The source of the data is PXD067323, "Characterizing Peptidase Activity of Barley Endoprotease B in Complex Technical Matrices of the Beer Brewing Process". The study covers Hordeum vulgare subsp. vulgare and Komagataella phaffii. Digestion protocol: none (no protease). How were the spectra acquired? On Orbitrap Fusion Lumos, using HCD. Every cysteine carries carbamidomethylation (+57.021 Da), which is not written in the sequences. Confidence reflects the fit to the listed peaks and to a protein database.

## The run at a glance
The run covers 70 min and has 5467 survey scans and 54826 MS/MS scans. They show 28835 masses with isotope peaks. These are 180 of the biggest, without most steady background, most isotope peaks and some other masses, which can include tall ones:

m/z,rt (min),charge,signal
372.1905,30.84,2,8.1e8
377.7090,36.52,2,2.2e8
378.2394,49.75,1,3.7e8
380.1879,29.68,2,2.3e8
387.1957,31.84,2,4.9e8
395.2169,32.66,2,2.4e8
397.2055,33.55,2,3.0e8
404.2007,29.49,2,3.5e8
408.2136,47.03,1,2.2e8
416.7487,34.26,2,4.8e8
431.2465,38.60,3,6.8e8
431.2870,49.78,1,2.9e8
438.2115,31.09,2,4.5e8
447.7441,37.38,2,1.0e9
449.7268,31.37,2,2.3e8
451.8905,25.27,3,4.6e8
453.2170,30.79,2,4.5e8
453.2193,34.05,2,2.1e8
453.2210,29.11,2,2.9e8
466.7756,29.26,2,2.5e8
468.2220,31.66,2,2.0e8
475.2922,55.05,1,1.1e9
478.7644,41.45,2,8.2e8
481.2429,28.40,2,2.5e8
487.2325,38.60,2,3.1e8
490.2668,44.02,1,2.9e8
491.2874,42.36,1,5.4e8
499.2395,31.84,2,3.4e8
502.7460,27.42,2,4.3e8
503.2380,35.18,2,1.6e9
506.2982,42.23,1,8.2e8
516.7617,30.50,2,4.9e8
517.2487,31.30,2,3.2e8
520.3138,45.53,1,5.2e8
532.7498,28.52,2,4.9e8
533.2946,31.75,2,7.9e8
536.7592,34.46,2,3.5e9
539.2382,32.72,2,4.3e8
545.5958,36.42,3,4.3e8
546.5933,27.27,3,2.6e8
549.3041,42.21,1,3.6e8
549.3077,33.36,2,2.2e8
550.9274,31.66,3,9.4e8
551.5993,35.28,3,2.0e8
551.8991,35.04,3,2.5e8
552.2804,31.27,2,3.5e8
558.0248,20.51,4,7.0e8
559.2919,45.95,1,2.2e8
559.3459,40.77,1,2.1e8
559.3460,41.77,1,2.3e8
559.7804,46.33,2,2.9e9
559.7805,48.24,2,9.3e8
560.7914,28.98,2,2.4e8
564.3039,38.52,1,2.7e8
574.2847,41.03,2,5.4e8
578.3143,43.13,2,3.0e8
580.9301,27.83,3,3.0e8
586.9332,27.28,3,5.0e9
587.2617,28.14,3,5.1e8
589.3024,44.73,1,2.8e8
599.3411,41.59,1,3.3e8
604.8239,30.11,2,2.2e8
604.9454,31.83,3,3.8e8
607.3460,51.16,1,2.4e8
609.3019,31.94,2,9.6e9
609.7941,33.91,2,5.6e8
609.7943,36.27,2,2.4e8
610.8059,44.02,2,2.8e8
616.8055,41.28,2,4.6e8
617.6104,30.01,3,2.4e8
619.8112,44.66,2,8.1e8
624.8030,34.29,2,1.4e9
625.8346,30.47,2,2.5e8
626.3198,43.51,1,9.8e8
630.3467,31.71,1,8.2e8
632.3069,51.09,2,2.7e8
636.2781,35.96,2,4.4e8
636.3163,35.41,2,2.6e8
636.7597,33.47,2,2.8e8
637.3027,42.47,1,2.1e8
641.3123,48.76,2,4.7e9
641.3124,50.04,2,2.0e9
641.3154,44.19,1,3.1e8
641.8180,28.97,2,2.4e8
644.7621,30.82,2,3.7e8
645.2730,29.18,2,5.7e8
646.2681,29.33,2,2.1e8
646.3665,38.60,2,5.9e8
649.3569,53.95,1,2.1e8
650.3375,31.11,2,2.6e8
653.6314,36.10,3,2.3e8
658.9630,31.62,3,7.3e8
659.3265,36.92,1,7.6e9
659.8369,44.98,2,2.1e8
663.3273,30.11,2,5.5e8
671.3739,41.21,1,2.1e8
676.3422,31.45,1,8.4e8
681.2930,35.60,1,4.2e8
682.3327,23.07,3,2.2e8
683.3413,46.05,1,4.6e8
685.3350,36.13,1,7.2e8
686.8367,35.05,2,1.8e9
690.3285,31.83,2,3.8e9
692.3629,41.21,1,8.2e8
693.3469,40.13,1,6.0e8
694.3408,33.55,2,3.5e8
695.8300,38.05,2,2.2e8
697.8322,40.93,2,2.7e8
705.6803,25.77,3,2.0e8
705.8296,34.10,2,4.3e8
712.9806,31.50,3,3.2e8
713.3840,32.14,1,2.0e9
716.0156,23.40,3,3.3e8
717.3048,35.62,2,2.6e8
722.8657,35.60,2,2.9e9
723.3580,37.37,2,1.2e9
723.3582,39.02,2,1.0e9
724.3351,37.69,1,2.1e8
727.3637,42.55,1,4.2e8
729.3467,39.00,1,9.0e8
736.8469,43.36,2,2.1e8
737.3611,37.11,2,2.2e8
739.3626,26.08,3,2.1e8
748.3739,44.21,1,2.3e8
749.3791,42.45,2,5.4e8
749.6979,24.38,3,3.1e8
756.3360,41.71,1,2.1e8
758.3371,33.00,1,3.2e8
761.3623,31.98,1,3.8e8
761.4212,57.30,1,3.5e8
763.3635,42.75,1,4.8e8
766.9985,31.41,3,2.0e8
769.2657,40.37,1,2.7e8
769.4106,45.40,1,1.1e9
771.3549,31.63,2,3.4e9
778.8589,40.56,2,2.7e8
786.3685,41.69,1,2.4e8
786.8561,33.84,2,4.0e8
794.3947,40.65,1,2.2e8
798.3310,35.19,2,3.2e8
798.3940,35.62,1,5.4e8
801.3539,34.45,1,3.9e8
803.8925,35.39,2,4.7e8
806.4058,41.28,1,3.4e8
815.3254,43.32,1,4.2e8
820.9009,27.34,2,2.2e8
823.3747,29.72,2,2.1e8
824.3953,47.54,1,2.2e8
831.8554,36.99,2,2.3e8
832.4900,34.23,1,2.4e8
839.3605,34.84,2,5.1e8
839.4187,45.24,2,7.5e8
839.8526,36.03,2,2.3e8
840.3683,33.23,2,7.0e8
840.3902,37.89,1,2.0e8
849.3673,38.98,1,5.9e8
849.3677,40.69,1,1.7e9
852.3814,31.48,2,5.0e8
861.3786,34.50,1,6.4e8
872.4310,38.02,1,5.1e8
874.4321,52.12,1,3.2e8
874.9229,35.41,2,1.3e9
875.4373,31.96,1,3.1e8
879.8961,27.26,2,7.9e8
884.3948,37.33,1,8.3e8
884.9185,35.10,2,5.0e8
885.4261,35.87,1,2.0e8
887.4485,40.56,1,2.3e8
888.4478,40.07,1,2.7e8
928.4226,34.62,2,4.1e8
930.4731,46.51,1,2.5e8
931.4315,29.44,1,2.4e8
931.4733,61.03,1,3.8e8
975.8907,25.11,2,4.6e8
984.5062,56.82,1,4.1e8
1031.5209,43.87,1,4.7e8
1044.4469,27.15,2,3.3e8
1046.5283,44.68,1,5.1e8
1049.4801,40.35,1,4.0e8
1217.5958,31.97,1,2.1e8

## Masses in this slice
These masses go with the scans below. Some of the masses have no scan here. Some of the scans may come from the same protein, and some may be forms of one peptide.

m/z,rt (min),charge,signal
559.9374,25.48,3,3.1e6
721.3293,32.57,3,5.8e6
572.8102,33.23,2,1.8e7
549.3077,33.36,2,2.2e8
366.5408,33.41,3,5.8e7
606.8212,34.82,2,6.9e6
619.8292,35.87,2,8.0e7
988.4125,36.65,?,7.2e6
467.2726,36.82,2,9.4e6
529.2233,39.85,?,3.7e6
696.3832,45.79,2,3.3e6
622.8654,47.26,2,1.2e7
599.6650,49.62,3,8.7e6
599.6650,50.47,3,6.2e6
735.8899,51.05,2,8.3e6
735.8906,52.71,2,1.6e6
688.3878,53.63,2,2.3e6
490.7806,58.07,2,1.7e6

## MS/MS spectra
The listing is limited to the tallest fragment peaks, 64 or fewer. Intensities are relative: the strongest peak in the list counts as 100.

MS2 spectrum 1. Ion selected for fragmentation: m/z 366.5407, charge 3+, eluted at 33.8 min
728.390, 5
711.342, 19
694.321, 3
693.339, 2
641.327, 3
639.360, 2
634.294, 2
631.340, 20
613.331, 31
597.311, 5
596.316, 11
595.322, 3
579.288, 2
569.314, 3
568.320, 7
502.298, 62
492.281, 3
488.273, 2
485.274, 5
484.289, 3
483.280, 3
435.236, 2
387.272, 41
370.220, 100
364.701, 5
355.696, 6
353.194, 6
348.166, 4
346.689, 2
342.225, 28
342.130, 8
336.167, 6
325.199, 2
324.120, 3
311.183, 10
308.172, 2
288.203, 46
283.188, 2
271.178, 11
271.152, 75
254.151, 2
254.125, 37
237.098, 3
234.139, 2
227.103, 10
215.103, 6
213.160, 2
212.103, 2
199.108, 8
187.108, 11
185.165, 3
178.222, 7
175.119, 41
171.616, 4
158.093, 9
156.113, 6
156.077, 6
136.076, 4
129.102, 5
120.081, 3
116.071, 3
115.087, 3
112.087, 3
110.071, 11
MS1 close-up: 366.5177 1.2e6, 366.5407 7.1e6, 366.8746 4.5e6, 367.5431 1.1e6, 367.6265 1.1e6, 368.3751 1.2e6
Fragment assignments: 112.087 R-NH3 immonium; 158.093 y1-NH3; 175.119 y1; 185.165 int. VL-CO; 187.108 int. DV-CO; 199.108 int. PE-CO; 213.160 int. VL; 215.103 int. DV; 227.103 int. PE; 234.139 b4^2; 254.125 b2-NH3; 271.152 b2; 271.178 y2-NH3; 288.203 y2; 324.120 int. PED-H2O; 342.130 int. PED; 342.225 a3; 353.194 b3-NH3; 355.696 y6-H2O^2; 364.701 y6^2; 370.220 b3; 387.272 y3; 483.280 y8-H2O^2; 484.289 y4-H2O; 485.274 y4-NH3; 492.281 y8^2; 502.298 y4; 568.320 a5; 579.288 b5-NH3; 596.316 b5; 613.331 y5-H2O; 631.340 y5; 693.339 b6-H2O; 694.321 b6-NH3; 711.342 b6; 728.390 y6
Likeliest peptide: NRVPEDVLR
Certainty: 99%

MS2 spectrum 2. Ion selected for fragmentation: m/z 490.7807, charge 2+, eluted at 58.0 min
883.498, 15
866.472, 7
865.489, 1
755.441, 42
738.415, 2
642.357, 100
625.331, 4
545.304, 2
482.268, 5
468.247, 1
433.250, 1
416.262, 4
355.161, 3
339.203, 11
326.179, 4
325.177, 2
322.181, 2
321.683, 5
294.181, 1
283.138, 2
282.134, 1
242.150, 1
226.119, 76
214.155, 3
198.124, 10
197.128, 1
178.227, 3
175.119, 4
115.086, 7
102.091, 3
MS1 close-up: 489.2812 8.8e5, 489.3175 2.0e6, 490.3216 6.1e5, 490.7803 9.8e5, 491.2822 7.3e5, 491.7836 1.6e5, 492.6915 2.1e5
Fragment assignments: 175.119 y1; 198.124 a2; 214.155 int. QI-CO; 226.119 b2; 242.150 int. QI; 321.683 y5^2; 339.203 b3; 355.161 int. PEQ; 416.262 y3; 433.250 y7-H2O^2; 468.247 int. QIPE; 482.268 parent-NH3^2; 545.304 y4; 625.331 y5-NH3; 642.357 y5; 738.415 y6-NH3; 755.441 y6; 865.489 y7-H2O; 866.472 y7-NH3; 883.498 y7
Likeliest peptide: PQIPEQIR
Certainty: 50%
Also possible: PQIPEQLR (confidence 50%)

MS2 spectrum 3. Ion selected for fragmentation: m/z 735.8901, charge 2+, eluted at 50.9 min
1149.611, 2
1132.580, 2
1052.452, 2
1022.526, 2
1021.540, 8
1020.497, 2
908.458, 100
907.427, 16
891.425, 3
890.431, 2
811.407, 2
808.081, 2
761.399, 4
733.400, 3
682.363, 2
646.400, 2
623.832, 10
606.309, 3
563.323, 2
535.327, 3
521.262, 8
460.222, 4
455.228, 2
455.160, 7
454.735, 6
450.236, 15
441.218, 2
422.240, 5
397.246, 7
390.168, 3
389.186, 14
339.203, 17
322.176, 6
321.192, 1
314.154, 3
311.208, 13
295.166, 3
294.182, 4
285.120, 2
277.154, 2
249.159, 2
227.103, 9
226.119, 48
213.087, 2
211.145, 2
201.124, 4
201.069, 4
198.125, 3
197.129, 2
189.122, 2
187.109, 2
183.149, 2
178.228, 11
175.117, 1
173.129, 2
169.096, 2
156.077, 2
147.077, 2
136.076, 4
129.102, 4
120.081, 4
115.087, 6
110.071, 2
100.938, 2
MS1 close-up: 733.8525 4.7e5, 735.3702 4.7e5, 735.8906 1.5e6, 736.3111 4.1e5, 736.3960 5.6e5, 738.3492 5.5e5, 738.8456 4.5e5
Fragment assignments: 110.071 H immonium; 183.149 int. LP-CO; 197.129 a2; 198.125 int. PQ-CO; 211.145 int. LP; 226.119 int. PQ; 227.103 int. PE; 285.120 y2; 294.182 a3; 322.176 b3; 339.203 int. LPQ; 422.240 a4; 441.218 y3; 450.236 b4; 454.735 y7^2; 535.327 a5; 563.323 b5; 623.832 y10^2; 682.363 y5; 811.407 y6; 891.425 y7-NH3; 908.458 y7; 1021.540 y8; 1132.580 y9-NH3; 1149.611 y9
Likeliest peptide: [-17.0265]-QLPQIPEQIRHE
Certainty: 50%
Also possible: [-17.0265]-QLPQIPEQLRHE (confidence 50%)

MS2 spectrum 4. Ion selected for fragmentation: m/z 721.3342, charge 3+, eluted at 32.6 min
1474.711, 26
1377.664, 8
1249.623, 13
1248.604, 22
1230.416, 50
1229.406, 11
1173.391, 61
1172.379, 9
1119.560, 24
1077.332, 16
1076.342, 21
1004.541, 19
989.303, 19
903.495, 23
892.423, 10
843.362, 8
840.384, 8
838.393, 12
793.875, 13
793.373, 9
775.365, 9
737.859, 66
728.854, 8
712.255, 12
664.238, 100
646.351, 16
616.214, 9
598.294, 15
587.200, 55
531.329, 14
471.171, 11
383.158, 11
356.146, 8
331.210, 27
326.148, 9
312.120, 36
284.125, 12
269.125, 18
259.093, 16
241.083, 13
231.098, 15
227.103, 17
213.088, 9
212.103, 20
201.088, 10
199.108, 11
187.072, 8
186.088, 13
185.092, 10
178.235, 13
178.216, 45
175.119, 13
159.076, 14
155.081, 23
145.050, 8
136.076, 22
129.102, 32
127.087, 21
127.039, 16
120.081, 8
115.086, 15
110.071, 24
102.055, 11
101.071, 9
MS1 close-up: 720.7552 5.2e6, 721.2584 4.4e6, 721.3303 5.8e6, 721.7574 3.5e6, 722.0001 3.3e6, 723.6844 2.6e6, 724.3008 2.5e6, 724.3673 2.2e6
Fragment assignments: 102.055 a1; 175.119 y1; 231.098 a2; 241.083 b2-H2O; 259.093 b2; 312.120 b3-H2O; 356.146 int. EPE; 383.158 b4-H2O; 471.171 int. PEED; 531.329 y4; 646.351 y5; 728.854 y13-H2O^2; 737.859 y13^2; 793.373 y14-H2O^2; 793.875 y14-NH3^2; 903.495 y8; 1004.541 y9; 1119.560 y10; 1248.604 y11; 1377.664 y12; 1474.711 y13
Likeliest peptide: EEAASAEPEEDTSAVDVKER
Certainty: 99%

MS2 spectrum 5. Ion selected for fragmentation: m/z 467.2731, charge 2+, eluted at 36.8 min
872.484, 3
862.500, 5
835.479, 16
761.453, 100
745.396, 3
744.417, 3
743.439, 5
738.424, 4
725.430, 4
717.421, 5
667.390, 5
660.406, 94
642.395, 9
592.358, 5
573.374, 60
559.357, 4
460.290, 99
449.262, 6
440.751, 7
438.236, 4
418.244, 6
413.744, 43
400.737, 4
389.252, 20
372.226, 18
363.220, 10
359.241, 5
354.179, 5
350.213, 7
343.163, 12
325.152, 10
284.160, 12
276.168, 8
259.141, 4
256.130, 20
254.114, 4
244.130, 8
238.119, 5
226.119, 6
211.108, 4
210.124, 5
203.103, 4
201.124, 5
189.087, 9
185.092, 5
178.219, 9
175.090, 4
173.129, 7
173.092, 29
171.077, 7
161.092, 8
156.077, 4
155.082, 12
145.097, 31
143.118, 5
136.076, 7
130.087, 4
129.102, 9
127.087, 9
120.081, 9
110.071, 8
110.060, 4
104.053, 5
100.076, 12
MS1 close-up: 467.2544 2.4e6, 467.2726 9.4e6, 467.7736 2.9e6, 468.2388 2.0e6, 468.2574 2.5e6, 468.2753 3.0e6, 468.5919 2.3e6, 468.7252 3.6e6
Fragment assignments: 145.097 a2; 155.082 b2-H2O; 161.092 int. TS-CO; 171.077 int. TS-H2O; 173.092 b2; 173.129 int. SI-CO; 185.092 int. TT-H2O; 189.087 int. TS; 201.124 int. SI; 203.103 int. TT; 256.130 b3-H2O; 259.141 y2-NH3; 276.168 y2; 343.163 b4-H2O; 372.226 y3-NH3; 389.252 y3; 460.290 y4; 573.374 y5; 642.395 y6-H2O; 660.406 y6; 743.439 y7-H2O; 761.453 y7; 862.500 y8
Likeliest peptide: ATTSIALRT
Certainty: 99%

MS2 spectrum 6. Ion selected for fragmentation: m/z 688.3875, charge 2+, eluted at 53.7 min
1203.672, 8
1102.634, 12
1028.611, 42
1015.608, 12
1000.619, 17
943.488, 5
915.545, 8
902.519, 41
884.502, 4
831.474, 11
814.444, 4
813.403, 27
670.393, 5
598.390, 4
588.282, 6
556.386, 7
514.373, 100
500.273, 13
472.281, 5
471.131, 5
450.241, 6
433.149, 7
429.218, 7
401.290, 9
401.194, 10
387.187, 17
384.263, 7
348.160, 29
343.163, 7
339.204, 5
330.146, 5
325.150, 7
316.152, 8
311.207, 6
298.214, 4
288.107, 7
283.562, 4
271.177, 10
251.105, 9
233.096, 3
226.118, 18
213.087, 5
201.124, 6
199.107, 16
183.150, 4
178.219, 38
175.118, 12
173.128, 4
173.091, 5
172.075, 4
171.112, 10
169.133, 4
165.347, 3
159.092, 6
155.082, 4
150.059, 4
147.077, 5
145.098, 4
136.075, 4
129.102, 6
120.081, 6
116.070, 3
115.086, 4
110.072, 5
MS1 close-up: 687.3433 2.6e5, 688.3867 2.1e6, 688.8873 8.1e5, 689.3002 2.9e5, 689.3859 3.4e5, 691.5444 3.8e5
Against scan 5, this peptide measures about 442.23 Da heavier. The peaks in common include that scan's b2. Moved by the same mass: that scan's y3 to 831.474 (y7 here), y4 to 902.519 (y8 here), y5 to 1015.608 (y9 here), y6 to 1102.634 (y10 here), y7 to 1203.672 (y11 here).
Fragment assignments: 145.098 a2; 150.059 y1; 155.082 b2-H2O; 173.091 b2; 233.096 y2-H2O; 251.105 y2; 298.214 int. IAL; 330.146 y3-H2O; 343.163 b4-H2O; 348.160 y3; 814.444 y7-NH3; 831.474 y7; 884.502 y8-H2O; 902.519 y8; 1000.619 a10; 1015.608 y9; 1028.611 b10; 1102.634 y10; 1203.672 y11
Likeliest peptide: ATTSIALRTLPTM
Certainty: 99%

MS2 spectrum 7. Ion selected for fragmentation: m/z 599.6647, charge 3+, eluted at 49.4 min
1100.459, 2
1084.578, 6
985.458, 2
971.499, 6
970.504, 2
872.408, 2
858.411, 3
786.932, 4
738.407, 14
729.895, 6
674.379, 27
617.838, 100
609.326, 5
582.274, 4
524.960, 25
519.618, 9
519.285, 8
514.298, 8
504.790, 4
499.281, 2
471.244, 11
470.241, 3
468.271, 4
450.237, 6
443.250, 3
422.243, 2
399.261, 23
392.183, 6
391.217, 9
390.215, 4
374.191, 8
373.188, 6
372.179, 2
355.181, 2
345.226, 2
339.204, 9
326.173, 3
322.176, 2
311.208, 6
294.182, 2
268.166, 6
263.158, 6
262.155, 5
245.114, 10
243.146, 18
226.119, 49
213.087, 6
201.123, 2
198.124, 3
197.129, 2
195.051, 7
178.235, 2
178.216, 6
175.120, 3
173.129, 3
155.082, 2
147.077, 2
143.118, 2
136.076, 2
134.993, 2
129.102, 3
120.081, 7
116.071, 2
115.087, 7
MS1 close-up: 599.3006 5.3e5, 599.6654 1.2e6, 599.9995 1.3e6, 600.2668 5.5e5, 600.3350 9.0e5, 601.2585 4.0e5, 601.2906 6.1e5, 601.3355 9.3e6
Fragment assignments: 175.120 y1; 197.129 a2; 294.182 a3; 322.176 b3; 339.204 int. LPQ; 345.226 y3; 422.243 a4; 450.237 b4; 504.790 y8^2; 524.960 y13^3; 609.326 y10-NH3^2; 617.838 y10^2; 674.379 y11^2; 729.895 y12-NH3^2; 738.407 y12^2; 786.932 y13^2
Likeliest peptide: [-17.0265]-QLPQIPEQIRHEAVR
Certainty: 50%
Also possible: [-17.0265]-QLPQIPEQLRHEAVR (confidence 50%)

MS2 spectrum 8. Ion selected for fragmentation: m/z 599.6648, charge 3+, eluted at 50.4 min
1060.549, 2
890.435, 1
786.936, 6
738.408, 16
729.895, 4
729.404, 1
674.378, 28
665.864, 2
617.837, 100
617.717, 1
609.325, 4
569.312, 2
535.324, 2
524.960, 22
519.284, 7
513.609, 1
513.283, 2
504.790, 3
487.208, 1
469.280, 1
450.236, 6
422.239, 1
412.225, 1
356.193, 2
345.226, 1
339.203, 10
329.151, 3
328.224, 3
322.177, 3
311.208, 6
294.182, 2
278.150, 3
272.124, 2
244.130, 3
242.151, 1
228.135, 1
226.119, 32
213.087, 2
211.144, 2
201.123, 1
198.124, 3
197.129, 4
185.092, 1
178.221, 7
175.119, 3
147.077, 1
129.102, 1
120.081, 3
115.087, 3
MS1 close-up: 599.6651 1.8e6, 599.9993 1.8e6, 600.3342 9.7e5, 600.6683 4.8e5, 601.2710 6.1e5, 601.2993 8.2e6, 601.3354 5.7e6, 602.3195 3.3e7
Fragment assignments: 175.119 y1; 197.129 a2; 198.124 int. PQ-CO; 211.144 int. LP; 226.119 int. PQ; 242.151 int. QI; 294.182 a3; 322.177 b3; 339.203 int. LPQ; 345.226 y3; 422.239 a4; 450.236 b4; 504.790 y8^2; 524.960 y13^3; 569.312 y9^2; 609.325 y10-NH3^2; 617.837 y10^2; 665.864 y11-NH3^2; 674.378 y11^2; 729.404 y12-H2O^2; 729.895 y12-NH3^2; 738.408 y12^2; 786.936 y13^2
Likeliest peptide: [-17.0265]-QLPQIPEQIRHEAVR
Certainty: 50%
Also possible: [-17.0265]-QLPQIPEQLRHEAVR (confidence 50%)

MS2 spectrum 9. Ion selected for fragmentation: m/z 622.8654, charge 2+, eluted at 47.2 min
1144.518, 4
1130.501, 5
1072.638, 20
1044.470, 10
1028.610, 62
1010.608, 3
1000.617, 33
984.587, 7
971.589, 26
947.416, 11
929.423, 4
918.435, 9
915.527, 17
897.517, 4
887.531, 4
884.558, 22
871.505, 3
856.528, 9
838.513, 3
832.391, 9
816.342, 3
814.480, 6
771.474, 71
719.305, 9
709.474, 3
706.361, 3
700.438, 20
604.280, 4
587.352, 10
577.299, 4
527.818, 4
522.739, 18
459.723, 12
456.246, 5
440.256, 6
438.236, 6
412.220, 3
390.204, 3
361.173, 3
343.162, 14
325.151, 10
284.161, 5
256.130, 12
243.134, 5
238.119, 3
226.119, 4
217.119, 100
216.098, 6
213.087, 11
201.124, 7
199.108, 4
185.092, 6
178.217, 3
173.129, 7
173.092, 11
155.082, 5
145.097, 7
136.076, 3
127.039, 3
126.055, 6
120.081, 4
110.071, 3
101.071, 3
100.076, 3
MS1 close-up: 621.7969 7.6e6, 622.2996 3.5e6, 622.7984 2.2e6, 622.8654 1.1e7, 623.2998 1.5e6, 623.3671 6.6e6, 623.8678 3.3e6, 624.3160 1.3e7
Compared with scan 6, the neutral mass is about 131.04 Da lighter. Recurring here: that scan's b2 and b10. Moved by the same mass: scan 6's y3 to 217.119 (y2 here), y7 to 700.438 (y6 here), y8 to 771.474 (y7 here), y9 to 884.558 (y8 here), y10 to 971.589 (y9 here).
Fragment assignments: 145.097 a2; 155.082 b2-H2O; 173.092 b2; 173.129 int. SI-CO; 199.108 y2-H2O; 201.124 int. SI; 217.119 y2; 256.130 b3-H2O; 343.162 b4-H2O; 361.173 b4; 456.246 b5-H2O; 527.818 y10-H2O^2; 587.352 y5; 700.438 y6; 771.474 y7; 814.480 b8; 884.558 y8; 887.531 a9; 897.517 b9-H2O; 915.527 b9; 971.589 y9; 1000.617 a10; 1010.608 b10-H2O; 1028.610 b10; 1072.638 y10
Likeliest peptide: ATTSIALRTLPT
Certainty: 99%

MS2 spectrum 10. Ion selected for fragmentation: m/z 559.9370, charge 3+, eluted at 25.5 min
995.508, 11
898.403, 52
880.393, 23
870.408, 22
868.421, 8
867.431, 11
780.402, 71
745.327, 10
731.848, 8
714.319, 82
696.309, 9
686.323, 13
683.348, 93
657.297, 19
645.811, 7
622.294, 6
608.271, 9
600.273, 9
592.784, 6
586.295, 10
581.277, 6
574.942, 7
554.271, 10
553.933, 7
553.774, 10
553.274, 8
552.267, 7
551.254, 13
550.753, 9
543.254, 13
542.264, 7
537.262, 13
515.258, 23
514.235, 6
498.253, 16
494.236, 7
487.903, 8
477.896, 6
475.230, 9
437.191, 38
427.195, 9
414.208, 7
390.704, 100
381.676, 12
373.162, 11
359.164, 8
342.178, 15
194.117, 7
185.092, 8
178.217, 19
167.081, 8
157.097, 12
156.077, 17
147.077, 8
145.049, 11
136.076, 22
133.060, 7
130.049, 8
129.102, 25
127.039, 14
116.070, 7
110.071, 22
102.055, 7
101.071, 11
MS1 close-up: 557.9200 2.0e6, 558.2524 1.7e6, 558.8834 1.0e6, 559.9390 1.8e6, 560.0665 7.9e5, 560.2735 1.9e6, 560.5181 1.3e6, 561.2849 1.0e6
Fragment assignments: 101.071 Q immonium; 102.055 E immonium; 157.097 int. PS-CO; 167.081 int. PS-H2O; 185.092 int. PS; 342.178 y6^2; 390.704 y7^2; 414.208 b4; 515.258 y4; 543.254 b5; 553.933 parent-H2O^3; 554.271 parent-H2O^3 M+1; 586.295 y5; 600.273 b6; 622.294 b14-NH3^2; 657.297 b7; 683.348 y6; 686.323 a8; 696.309 b8-H2O; 714.319 b8; 780.402 y7; 867.431 y8; 870.408 a10; 880.393 b10-H2O; 898.403 b10
Likeliest peptide: RDAAEGGGPSPPAPRQD
Certainty: 99%

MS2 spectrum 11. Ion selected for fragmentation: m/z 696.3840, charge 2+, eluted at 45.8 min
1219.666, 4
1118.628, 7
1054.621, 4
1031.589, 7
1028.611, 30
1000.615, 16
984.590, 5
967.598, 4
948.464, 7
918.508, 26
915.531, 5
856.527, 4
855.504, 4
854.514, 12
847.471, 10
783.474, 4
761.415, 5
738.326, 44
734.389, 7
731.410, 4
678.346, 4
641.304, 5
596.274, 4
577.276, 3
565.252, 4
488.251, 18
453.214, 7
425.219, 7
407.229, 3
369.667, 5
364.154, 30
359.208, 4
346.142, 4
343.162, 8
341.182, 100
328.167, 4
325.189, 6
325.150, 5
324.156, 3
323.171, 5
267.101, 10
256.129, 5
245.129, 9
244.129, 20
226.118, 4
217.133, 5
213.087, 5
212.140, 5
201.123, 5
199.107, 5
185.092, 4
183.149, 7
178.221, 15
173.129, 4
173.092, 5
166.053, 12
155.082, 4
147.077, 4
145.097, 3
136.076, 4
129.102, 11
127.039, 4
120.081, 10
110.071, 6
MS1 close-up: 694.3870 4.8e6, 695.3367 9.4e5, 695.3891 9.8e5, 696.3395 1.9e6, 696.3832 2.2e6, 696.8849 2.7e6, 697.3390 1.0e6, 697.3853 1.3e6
Relative to scan 6, this peptide measures about 15.99 Da heavier. Recurring here: that scan's b2 and b10. Shifted by that mass: that scan's y1 to 166.053, y2 to 267.101, y3 to 364.154, y7 to 847.471, y8 to 918.508.
Fragment assignments: 145.097 a2; 155.082 b2-H2O; 166.053 y1; 173.092 b2; 256.129 b3-H2O; 267.101 y2; 343.162 b4-H2O; 346.142 y3-H2O; 364.154 y3; 734.389 y6; 783.474 y7-CH4SO; 847.471 y7; 854.514 y8-CH4SO; 915.531 b9; 918.508 y8; 967.598 y9-CH4SO; 1000.615 a10; 1028.611 b10; 1031.589 y9; 1054.621 y10-CH4SO; 1118.628 y10; 1219.666 y11
Likeliest peptide: ATTSIALRTLPTM[+15.9949]
Certainty: 99%

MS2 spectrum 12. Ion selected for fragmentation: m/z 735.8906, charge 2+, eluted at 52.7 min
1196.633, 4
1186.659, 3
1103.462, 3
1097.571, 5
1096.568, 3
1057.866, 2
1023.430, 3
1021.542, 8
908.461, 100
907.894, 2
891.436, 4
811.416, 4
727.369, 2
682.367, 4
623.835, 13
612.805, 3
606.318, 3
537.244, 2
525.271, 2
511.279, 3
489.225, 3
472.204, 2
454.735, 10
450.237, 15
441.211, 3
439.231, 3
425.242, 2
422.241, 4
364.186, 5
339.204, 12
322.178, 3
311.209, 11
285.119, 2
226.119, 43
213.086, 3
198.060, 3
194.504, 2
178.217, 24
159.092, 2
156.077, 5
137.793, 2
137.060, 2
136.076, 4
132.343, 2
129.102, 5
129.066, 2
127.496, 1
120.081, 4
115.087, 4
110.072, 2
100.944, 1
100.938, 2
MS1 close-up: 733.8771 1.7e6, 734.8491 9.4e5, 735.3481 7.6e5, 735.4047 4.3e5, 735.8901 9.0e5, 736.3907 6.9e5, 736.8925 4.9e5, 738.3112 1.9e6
Fragment assignments: 110.072 H immonium; 226.119 int. PQ; 285.119 y2; 322.178 b3; 339.204 int. LPQ; 422.241 a4; 450.237 b4; 454.735 y7^2; 511.279 y8^2; 623.835 y10^2; 682.367 y5; 727.369 parent-NH3^2; 811.416 y6; 891.436 y7-NH3; 908.461 y7; 1021.542 y8; 1186.659 b10
Likeliest peptide: [-17.0265]-QLPQIPEQIRHE
Certainty: 50%
Also possible: [-17.0265]-QLPQIPEQLRHE (confidence 50%)

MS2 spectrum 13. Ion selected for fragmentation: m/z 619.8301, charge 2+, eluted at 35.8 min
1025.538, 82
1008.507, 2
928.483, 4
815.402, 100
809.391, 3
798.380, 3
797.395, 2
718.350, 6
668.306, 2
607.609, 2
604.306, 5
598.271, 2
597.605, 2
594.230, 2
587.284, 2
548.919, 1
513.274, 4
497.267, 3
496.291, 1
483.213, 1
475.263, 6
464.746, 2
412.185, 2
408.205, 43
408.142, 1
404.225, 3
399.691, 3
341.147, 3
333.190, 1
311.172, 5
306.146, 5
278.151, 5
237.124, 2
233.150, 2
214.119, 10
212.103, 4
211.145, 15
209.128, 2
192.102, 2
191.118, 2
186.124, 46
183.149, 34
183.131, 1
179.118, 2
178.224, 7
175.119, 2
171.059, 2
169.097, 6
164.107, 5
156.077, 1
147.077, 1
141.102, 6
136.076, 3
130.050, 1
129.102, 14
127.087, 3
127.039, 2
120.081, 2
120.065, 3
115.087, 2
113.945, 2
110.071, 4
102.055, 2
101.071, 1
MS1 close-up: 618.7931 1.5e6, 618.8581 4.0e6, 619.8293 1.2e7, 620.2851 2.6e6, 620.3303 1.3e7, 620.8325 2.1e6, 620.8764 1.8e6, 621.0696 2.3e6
Fragment assignments: 102.055 E immonium; 175.119 y1; 183.149 int. PI-CO; 186.124 a2; 211.145 int. PI; 212.103 int. PN; 214.119 b2; 311.172 b3; 333.190 y3; 341.147 int. PNE; 399.691 y8-NH3^2; 404.225 y4; 408.205 y8^2; 412.185 int. PNEA; 464.746 y9^2; 475.263 y5; 513.274 y10^2; 587.284 y6-NH3; 604.306 y6; 718.350 y7; 797.395 y8-H2O; 798.380 y8-NH3; 815.402 y8; 928.483 y9; 1008.507 y10-NH3; 1025.538 y10
Likeliest peptide: NVPIPNEAAGTR
Certainty: 99%

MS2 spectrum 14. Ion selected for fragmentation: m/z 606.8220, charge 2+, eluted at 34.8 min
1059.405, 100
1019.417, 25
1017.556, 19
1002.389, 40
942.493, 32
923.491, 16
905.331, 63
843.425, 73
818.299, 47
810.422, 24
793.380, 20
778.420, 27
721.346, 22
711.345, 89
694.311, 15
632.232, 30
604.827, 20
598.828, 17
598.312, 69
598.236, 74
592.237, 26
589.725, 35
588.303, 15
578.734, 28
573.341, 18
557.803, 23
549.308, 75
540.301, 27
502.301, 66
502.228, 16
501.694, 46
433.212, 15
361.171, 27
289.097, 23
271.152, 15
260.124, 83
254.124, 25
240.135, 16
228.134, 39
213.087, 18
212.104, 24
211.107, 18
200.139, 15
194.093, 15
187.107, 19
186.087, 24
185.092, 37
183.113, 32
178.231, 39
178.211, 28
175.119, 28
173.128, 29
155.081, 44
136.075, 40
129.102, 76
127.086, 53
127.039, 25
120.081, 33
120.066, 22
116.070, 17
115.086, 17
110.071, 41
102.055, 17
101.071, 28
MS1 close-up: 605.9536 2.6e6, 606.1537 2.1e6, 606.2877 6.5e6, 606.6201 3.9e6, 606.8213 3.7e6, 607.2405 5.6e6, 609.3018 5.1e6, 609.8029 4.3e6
Relative to scan 1, this peptide measures about 115.03 Da heavier. Shared peaks include scan 1's b2 and b6. Moved by the same mass: scan 1's y3 to 502.301 (y4 here), y6 to 843.425 (y7 here).
Fragment assignments: 102.055 E immonium; 254.124 b2-NH3; 271.152 b2; 502.301 y4; 540.301 b9^2; 598.312 parent-NH3^2; 694.311 b6-NH3; 711.345 b6; 793.380 b7-NH3; 810.422 b7; 843.425 y7; 923.491 b8; 942.493 y8
Likeliest peptide: NRVPEDVLRD
Certainty: 95%

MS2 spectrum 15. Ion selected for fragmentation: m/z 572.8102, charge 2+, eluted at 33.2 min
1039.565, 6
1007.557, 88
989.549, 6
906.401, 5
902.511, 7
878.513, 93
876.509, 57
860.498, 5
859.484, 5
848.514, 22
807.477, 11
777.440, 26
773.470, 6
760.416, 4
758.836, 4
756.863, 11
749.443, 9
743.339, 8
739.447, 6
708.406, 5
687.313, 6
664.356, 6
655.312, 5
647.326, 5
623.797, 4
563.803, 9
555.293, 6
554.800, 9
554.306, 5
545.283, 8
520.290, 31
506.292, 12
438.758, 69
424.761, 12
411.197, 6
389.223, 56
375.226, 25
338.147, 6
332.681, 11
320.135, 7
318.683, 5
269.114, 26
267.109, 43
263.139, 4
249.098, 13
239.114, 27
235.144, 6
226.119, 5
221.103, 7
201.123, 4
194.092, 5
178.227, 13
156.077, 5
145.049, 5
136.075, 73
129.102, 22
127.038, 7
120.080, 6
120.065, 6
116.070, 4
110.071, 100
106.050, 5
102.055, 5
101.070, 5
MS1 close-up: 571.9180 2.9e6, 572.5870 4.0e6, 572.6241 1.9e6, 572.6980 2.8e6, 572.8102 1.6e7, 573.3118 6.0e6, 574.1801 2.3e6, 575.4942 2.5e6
Fragment assignments: 102.055 E immonium; 106.050 y1; 110.071 H immonium; 136.075 Y immonium; 235.144 int. VY-CO; 239.114 a2; 249.098 b2-H2O; 263.139 int. VY; 267.109 b2; 269.114 y2; 320.135 b3-H2O; 332.681 b6^2; 338.147 b3; 389.223 b7^2; 438.758 b8^2; 520.290 b9^2; 563.803 parent-H2O^2; 647.326 b6-NH3; 664.356 b6; 708.406 y6; 749.443 a7; 760.416 b7-NH3; 777.440 b7; 807.477 y7; 848.514 a8; 859.484 b8-NH3; 860.498 y8-H2O; 876.509 b8; 878.513 y8; 989.549 y9-H2O; 1007.557 y9; 1039.565 b9
Likeliest peptide: HEAVRAIVYS
Certainty: 98%

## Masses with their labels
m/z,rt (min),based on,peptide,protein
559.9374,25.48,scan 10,RDAAEGGGPSPPAPRQD,starch synthase (F2E8P4)
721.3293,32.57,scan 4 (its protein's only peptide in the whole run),EEAASAEPEEDTSAVDVKER,Predicted protein (F2EFS3) (rests on one peptide)
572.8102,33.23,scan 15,HEAVRAIVYS,B hordein (Q0PIV6)
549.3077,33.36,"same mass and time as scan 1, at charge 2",NRVPEDVLR,Predicted protein (F2EI31)
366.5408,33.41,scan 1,NRVPEDVLR,Predicted protein (F2EI31)
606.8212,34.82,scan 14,NRVPEDVLRD,Predicted protein (F2EI31)
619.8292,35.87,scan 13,NVPIPNEAAGTR,Predicted protein (F2EI31)
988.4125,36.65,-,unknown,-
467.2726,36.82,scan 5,ATTSIALRT,B hordein (Q0PIV6)
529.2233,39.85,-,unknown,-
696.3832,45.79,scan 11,ATTSIALRTLPTM[+15.9949],B hordein (Q0PIV6)
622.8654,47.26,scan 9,ATTSIALRTLPT,B hordein (Q0PIV6)
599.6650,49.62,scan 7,[-17.0265]-QLPQIPEQIRHEAVR (I or L uncertain),B hordein (Q0PIV6)
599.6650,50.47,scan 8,[-17.0265]-QLPQIPEQIRHEAVR (I or L uncertain),B hordein (Q0PIV6)
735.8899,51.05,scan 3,[-17.0265]-QLPQIPEQIRHE (I or L uncertain),B hordein (Q0PIV6)
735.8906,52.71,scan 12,[-17.0265]-QLPQIPEQIRHE (I or L uncertain),B hordein (Q0PIV6)
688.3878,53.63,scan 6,ATTSIALRTLPTM,B hordein (Q0PIV6)
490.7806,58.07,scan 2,PQIPEQIR (I or L uncertain),B hordein (Q0PIV6)

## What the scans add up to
- Scans 1, 13 and 14: 3 peptides of Predicted protein (F2EI31, Hordeum vulgare). These scans cover residues 64-73 and 132-143 of its 154 residues.
- Scans 2, 3, 5, 6, 7, 8, 9, 11, 12 and 15: 7 peptides of B hordein (Q0PIV6, Hordeum vulgare). These scans cover residues 178-197 and 258-270 of its 290 residues.